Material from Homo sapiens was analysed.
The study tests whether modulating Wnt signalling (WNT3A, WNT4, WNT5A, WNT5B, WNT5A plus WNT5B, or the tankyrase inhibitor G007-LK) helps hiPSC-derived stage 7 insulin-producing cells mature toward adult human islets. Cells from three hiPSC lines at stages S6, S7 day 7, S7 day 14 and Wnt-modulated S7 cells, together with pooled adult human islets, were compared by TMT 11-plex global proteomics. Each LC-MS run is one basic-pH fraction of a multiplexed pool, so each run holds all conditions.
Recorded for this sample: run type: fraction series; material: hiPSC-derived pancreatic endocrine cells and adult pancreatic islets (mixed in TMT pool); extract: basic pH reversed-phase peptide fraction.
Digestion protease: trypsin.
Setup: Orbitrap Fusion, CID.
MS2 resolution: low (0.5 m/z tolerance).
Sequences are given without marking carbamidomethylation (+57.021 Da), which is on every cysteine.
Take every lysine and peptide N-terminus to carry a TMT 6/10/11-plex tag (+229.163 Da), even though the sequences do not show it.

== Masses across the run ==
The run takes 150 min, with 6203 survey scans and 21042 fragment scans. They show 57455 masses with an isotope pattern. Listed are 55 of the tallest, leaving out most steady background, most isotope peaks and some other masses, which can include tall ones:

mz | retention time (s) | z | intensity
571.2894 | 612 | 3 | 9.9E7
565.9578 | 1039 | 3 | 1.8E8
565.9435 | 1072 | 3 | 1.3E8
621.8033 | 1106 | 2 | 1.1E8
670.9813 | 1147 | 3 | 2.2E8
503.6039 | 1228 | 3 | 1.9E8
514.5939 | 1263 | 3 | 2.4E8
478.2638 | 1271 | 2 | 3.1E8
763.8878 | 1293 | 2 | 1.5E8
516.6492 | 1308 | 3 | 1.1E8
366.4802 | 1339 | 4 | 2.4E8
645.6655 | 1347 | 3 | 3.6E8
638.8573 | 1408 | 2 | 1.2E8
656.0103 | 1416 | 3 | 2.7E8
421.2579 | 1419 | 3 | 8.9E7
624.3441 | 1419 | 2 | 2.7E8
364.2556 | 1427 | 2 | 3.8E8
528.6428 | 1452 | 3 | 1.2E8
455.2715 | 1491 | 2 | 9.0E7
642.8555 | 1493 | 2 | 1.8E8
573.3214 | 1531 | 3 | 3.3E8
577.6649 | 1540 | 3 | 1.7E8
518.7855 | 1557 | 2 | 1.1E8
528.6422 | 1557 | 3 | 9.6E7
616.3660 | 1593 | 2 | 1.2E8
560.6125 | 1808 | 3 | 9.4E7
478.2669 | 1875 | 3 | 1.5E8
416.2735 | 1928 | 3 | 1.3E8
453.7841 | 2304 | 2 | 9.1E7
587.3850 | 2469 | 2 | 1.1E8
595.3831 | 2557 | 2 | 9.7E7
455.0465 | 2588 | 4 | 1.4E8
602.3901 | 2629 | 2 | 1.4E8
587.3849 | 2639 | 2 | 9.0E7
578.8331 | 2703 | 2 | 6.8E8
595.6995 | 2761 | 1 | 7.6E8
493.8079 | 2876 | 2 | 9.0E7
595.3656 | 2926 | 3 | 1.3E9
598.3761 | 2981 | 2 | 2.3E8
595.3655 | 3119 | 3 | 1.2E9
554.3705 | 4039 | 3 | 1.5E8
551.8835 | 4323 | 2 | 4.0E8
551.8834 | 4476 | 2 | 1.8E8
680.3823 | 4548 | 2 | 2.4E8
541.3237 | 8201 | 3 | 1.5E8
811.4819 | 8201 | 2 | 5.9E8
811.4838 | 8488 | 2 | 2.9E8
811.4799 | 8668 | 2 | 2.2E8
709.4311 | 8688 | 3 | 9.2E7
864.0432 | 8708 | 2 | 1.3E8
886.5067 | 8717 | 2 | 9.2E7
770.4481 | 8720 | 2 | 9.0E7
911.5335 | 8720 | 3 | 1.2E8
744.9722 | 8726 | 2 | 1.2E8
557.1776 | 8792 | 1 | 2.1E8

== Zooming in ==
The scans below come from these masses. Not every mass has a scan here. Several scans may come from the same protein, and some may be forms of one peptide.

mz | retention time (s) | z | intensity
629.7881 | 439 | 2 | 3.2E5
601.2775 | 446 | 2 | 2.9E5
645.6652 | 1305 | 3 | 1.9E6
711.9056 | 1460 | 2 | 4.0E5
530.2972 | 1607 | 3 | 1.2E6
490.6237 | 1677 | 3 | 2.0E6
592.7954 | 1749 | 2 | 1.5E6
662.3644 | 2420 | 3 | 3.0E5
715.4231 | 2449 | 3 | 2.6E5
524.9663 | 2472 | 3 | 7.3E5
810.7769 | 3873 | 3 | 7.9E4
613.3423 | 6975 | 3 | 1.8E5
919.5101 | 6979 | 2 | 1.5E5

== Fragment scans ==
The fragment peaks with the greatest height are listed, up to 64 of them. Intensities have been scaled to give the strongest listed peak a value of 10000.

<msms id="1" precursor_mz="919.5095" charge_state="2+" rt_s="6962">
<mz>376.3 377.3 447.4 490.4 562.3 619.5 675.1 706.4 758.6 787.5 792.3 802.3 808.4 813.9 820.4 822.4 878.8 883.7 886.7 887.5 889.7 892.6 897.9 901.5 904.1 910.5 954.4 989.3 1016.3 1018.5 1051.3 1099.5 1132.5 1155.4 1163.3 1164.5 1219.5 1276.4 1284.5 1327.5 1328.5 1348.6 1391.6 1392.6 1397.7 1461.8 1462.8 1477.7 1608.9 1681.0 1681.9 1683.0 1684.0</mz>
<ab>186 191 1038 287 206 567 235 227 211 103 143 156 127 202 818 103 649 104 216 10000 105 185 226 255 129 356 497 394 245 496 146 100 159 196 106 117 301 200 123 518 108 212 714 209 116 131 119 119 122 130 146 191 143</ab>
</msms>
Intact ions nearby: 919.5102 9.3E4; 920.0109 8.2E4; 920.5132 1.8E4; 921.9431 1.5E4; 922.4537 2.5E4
Assignment: FLESNPVM(ox)IDAK - confident
Ion assignments: 447.4 [y2]; 490.4 [b2]; 562.3 [y3]; 619.5 [b3]; 706.4 [b4]; 820.4 [b5]; 910.5 [p-H2O^2+]; 1016.3 [b7]; 1018.5 [y7]; 1219.5 [y9]; 1276.4 [b9]; 1348.6 [y10]; 1391.6 [b10]; 1392.6 [b10 isotope]

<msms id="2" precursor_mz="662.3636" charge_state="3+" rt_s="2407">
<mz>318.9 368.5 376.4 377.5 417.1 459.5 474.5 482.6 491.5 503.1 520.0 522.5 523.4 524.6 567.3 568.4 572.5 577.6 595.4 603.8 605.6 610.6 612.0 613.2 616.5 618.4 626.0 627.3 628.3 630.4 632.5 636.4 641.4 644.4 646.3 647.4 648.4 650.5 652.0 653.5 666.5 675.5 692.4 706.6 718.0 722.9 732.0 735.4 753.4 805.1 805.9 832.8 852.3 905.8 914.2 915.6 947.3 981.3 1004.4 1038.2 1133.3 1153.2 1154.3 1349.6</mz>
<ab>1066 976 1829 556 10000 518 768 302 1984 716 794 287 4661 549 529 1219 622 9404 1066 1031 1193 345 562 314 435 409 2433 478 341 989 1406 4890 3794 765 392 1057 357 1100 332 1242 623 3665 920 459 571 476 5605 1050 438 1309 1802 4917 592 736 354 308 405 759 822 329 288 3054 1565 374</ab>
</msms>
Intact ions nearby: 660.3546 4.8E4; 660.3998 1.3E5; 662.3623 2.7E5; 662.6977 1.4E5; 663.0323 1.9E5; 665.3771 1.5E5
Assignment: HEVASVEGDPVIM(ox)K - confident
Ion assignments: 318.9 [y3^2+]; 368.5 [y4^2+ or b5-H2O^2+]; 376.4 [y1]; 417.1 [y5^2+]; 474.5 [y6^2+]; 491.5 [b7^2+]; 503.1 [y7^2+]; 520.0 [b8^2+]; 523.4 [y2]; 524.6 [y2 isotope]; 568.4 [b9-H2O^2+]; 577.6 [b9^2+]; 595.4 [b3]; 618.4 [y3-H2O]; 626.0 [b10^2+]; 636.4 [y3]; 666.5 [b4]; 675.5 [b11^2+]; 732.0 [b12^2+]; 735.4 [y4 or b5-H2O]; 753.4 [b5]; 805.9 [b13^2+]; 832.8 [y5]; 1004.4 [y7]; 1349.6 [b11]

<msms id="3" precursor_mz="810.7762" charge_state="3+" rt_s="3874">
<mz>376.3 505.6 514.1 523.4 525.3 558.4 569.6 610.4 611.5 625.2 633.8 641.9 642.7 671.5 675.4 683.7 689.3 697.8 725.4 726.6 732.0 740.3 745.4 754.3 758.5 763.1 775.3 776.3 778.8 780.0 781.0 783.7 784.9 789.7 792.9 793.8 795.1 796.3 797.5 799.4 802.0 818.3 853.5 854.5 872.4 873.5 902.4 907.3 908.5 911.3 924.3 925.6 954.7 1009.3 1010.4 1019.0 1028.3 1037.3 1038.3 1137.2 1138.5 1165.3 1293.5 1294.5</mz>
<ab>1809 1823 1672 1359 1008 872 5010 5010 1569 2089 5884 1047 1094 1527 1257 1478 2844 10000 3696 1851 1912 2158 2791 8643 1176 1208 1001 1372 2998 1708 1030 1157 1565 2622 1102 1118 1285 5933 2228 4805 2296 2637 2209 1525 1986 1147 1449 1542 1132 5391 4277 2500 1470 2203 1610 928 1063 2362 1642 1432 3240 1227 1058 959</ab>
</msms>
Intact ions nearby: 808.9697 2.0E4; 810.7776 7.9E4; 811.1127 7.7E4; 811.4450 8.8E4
Assignment: SQLLSNHQQQLQADSFK - confident
Ion assignments: 376.3 [y1]; 523.4 [y2]; 558.4 [y12^3+ or b3]; 569.6 [b8^2+]; 610.4 [y3]; 611.5 [y3 isotope]; 633.8 [b9^2+]; 671.5 [b4]; 697.8 [b10^2+]; 725.4 [y4]; 740.3 [b5-H2O]; 754.3 [b11^2+]; 758.5 [b5]; 796.3 [y5]; 797.5 [y5 isotope]; 818.3 [b12^2+]; 853.5 [b13^2+]; 872.4 [b6]; 873.5 [b6 isotope]; 907.3 [y6-NH3]; 908.5 [y6-NH3 isotope]; 911.3 [b14^2+]; 924.3 [y6]; 954.7 [b15^2+]; 1009.3 [b7]; 1010.4 [b7 isotope]; 1019.0 [b16-H2O^2+]; 1037.3 [y7]; 1038.3 [y7 isotope]; 1165.3 [y8]; 1293.5 [y9]; 1294.5 [y9 isotope]

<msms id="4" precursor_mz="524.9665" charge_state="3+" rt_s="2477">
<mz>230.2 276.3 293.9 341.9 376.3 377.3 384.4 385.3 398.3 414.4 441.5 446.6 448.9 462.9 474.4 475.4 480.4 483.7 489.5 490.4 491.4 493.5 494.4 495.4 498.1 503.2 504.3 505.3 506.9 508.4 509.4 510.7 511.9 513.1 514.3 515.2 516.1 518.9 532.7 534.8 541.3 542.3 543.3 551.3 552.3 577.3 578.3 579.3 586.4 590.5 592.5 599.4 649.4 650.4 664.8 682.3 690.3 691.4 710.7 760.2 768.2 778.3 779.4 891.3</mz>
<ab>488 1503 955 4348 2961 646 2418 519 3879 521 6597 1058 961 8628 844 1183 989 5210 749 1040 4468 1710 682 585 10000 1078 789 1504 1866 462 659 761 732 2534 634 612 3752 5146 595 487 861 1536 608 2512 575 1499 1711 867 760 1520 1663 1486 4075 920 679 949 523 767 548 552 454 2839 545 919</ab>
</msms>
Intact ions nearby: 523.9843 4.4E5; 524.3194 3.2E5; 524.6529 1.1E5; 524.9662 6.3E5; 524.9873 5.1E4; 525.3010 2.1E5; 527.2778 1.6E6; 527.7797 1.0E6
Assignment: IAHMLEGSEK - confident
Ion assignments: 276.3 [b3^2+]; 341.9 [b4^2+]; 376.3 [y1]; 377.3 [y1 isotope]; 398.3 [b5^2+]; 414.4 [b2]; 446.6 [y6^2+]; 462.9 [b6^2+]; 491.4 [b7^2+]; 505.3 [y2]; 518.9 [p-H2O^3+]; 534.8 [b8^2+]; 551.3 [b3]; 552.3 [b3 isotope]; 590.5 [b9-H2O^2+]; 592.5 [y3]; 599.4 [b9^2+]; 649.4 [y4]; 650.4 [y4 isotope]; 682.3 [b4]; 778.3 [y5]; 779.4 [y5 isotope]

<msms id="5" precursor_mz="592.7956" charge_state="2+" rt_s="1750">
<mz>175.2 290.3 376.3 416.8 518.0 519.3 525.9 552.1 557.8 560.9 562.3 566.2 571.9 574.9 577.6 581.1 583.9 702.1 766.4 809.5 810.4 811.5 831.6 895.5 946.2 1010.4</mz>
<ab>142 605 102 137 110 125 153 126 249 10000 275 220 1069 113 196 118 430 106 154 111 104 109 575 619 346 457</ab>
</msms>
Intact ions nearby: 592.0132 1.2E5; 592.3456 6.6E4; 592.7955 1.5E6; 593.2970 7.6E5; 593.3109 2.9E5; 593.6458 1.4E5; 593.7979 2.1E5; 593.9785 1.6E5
Assignment: EM(ox)LFEDR - fairly confident
Ion assignments: 290.3 [y2]; 566.2 [y4]; 583.9 [p-H2O^2+]; 766.4 [b4]; 895.5 [b5]; 1010.4 [b6]

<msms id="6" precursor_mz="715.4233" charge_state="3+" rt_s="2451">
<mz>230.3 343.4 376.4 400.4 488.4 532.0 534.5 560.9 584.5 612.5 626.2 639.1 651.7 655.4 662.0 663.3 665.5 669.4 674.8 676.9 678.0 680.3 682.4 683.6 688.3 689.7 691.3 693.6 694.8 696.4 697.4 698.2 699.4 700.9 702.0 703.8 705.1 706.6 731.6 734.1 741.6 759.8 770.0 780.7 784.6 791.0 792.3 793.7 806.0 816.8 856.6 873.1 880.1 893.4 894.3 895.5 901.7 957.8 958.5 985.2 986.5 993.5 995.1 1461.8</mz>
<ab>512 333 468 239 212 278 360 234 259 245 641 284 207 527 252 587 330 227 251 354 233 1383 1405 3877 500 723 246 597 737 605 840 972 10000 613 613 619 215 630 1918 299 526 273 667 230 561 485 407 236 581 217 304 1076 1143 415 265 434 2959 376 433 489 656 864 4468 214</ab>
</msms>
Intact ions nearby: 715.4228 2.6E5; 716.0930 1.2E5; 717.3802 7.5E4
Assignment: LGPSVPNKTEETGK - confident
Ion assignments: 343.4 [b1]; 376.4 [y1]; 400.4 [b2]; 534.5 [y3]; 584.5 [b4]; 663.3 [y4]; 676.9 [b9^2+]; 731.6 [y9^2+]; 741.6 [b10^2+]; 792.3 [y5]; 806.0 [b11^2+]; 856.6 [b12^2+]; 873.1 [y12^2+]; 893.4 [y6]; 901.7 [y13^2+]; 1461.8 [y9]

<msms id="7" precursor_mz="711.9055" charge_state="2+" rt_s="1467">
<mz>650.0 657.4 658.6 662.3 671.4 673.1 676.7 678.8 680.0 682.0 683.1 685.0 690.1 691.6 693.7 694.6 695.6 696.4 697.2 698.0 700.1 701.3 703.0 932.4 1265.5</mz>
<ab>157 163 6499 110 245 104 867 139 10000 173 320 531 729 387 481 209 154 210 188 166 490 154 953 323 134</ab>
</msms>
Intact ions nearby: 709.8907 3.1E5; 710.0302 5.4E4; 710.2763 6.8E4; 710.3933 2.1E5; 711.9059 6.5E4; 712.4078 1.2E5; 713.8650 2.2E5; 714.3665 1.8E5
Assignment: NM(ox)PSATISK - tentative
Ion assignments: 703.0 [p-H2O^2+]

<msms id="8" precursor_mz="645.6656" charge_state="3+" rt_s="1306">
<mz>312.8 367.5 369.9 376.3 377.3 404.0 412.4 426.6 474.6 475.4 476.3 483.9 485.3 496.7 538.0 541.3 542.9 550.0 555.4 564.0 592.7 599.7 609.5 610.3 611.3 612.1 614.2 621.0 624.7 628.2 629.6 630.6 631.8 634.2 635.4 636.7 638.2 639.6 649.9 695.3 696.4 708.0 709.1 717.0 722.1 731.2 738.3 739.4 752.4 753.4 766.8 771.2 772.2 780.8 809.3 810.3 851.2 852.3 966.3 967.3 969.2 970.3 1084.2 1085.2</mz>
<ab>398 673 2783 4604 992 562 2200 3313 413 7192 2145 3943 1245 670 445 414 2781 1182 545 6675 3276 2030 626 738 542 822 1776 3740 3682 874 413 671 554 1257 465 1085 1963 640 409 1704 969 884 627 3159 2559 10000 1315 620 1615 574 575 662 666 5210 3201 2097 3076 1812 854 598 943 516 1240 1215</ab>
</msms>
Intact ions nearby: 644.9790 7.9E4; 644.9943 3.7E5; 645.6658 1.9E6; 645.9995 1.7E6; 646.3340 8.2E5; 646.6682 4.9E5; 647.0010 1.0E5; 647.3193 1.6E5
Assignment: HEQNIDCGGGYVK - confident
Ion assignments: 312.8 [b3^2+]; 369.9 [b4^2+]; 376.3 [y1]; 377.3 [y1 isotope]; 426.6 [b5^2+]; 475.4 [y2]; 476.3 [y2 isotope]; 483.9 [b6^2+]; 485.3 [y7^2+]; 542.9 [y8^2+]; 564.0 [b7^2+]; 592.7 [b8^2+]; 599.7 [y9^2+]; 621.0 [b9^2+]; 638.2 [y3]; 695.3 [y4]; 696.4 [y4 isotope]; 731.2 [b11^2+]; 738.3 [b4]; 739.4 [b4 isotope]; 752.4 [y5]; 753.4 [y5 isotope]; 780.8 [b12^2+]; 809.3 [y6]; 810.3 [y6 isotope]; 851.2 [b5]; 852.3 [b5 isotope]; 966.3 [b6]; 967.3 [b6 isotope]

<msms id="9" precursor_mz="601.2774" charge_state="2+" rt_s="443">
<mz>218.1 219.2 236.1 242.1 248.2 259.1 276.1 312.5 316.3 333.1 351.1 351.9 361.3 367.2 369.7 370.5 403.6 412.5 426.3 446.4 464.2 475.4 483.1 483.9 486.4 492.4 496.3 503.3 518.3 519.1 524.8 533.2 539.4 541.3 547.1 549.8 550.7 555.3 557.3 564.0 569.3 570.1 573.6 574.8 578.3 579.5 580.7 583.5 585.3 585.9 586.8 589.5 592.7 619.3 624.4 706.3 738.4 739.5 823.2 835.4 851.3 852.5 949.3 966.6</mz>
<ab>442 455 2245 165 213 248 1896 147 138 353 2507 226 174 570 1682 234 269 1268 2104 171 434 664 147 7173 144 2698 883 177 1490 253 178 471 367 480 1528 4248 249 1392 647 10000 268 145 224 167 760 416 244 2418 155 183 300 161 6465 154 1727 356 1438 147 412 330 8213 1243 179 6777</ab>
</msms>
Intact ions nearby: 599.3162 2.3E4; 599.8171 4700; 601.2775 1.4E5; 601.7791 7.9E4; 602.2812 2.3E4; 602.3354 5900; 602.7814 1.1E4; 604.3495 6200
Against scan 8, the neutral mass is about 733.43 Da lighter. Recurring here: that scan's b4, b4^2+, b5^2+, b6, b6^2+ and b7^2+.
Assignment: HEQNIDCG - confident
Ion assignments: 218.1 [y2-H2O]; 236.1 [y2]; 333.1 [y3-H2O]; 351.1 [y3]; 367.2 [b1]; 369.7 [b4^2+]; 426.3 [b5^2+]; 464.2 [y4]; 483.9 [b6^2+]; 496.3 [b2]; 564.0 [b7^2+]; 578.3 [y5]; 592.7 [p-H2O^2+]; 624.4 [b3]; 706.3 [y6]; 738.4 [b4]; 739.5 [b4 isotope]; 835.4 [y7]; 966.6 [b6]

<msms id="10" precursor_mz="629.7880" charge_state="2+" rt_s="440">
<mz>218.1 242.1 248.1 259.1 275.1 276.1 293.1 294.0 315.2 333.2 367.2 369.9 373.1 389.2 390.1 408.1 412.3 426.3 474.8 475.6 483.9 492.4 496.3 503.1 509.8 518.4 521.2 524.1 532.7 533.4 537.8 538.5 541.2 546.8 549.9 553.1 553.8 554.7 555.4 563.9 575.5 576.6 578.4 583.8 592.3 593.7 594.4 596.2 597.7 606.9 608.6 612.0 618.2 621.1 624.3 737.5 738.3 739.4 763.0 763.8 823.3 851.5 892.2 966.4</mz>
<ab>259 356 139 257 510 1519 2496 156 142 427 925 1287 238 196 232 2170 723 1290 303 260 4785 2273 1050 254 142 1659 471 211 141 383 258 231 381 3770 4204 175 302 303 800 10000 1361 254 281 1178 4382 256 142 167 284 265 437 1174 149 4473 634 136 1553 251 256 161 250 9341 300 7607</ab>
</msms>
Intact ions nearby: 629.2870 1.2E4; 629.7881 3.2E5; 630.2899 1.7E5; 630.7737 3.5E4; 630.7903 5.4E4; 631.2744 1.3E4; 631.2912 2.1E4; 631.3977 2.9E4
Against scan 9, this peptide measures about 57.02 Da heavier. Shared peaks include scan 9's b2, b3, b4, b4^2+, b5^2+, b6, b6^2+ and b7^2+. Moved by the same mass: that scan's y2 to 293.1 (y3 here), y3 to 408.1 (y4 here), y4 to 521.2 (y5 here).
Assignment: HEQNIDCGG - confident
Ion assignments: 275.1 [y3-H2O]; 276.1 [y3-NH3]; 293.1 [y3]; 367.2 [b1]; 369.9 [b4^2+]; 390.1 [y4-H2O]; 408.1 [y4]; 426.3 [b5^2+]; 483.9 [b6^2+]; 496.3 [b2]; 503.1 [y5-H2O]; 521.2 [y5]; 563.9 [b7^2+]; 592.3 [b8^2+]; 621.1 [p-H2O^2+]; 624.3 [b3]; 738.3 [b4]; 739.4 [b4 isotope]; 851.5 [b5]; 966.4 [b6]

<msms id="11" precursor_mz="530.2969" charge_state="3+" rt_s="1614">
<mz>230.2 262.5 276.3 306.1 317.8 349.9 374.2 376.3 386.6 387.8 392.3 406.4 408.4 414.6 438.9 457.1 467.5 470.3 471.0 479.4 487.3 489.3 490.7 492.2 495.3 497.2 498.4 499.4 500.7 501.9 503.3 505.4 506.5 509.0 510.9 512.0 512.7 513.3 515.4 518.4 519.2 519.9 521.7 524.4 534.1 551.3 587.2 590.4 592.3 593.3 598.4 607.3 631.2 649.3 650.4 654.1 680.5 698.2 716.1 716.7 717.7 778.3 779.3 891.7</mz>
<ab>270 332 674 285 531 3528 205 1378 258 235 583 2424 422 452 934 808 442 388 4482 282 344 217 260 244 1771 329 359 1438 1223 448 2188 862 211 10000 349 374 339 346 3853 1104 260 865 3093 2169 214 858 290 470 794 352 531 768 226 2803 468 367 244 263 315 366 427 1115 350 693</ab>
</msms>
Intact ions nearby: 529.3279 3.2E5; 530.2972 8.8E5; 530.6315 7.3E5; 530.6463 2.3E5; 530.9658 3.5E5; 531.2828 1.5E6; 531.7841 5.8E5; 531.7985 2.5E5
Compared with scan 4, this peptide measures about 15.99 Da heavier. Recurring here: that scan's b3, y1, y2, y3, y4 and y5. Moved by the same mass, divided by the ion's charge: scan 4's b4^2+ to 349.9, b5^2+ to 406.4, b6^2+ to 471.0, b7^2+ to 499.4.
Assignment: IAHM(ox)LEGSEK - confident
Ion assignments: 349.9 [b4^2+]; 376.3 [y1]; 406.4 [b5^2+]; 471.0 [b6^2+]; 487.3 [y2-H2O]; 499.4 [b7^2+]; 505.4 [y2]; 506.5 [y2 isotope]; 519.9 [y7^2+]; 524.4 [p-H2O^3+]; 551.3 [b3]; 592.3 [y3]; 593.3 [y3 isotope]; 649.3 [y4]; 650.4 [y4 isotope]; 778.3 [y5]; 779.3 [y5 isotope]

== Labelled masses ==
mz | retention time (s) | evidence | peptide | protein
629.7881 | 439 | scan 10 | HEQNIDCGG | CALR
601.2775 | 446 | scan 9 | HEQNIDCG | CALR
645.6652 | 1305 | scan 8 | HEQNIDCGGGYVK | CALR
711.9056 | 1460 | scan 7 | NM(ox)PSATISK (uncertain) | ZNF608, if the peptide is right
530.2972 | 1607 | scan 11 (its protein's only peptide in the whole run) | IAHM(ox)LEGSEK | PLCXD1 (rests on one peptide)
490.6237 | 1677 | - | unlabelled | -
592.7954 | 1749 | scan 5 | EM(ox)LFEDR | RSBN1L
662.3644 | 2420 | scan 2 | HEVASVEGDPVIM(ox)K | EARS2
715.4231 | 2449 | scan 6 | LGPSVPNKTEETGK | ZNF608
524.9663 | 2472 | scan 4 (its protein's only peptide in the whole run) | IAHMLEGSEK | PLCXD1 (rests on one peptide)
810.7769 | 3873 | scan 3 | SQLLSNHQQQLQADSFK | ZNF608
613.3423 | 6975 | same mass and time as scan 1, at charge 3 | FLESNPVM(ox)IDAK | DNMT3A
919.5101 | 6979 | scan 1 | FLESNPVM(ox)IDAK | DNMT3A

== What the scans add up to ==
- Scans 3 and 6: 2 peptides of Zinc finger protein 608 (ZNF608, Q9ULD9). These scans cover residues 1169-1199 of its 1512 residues. Scan 7 may belong here too.
- Scans 8, 9 and 10: 3 peptides of Calreticulin (CALR, P27797). These scans cover residues 99-111 of its 417 residues.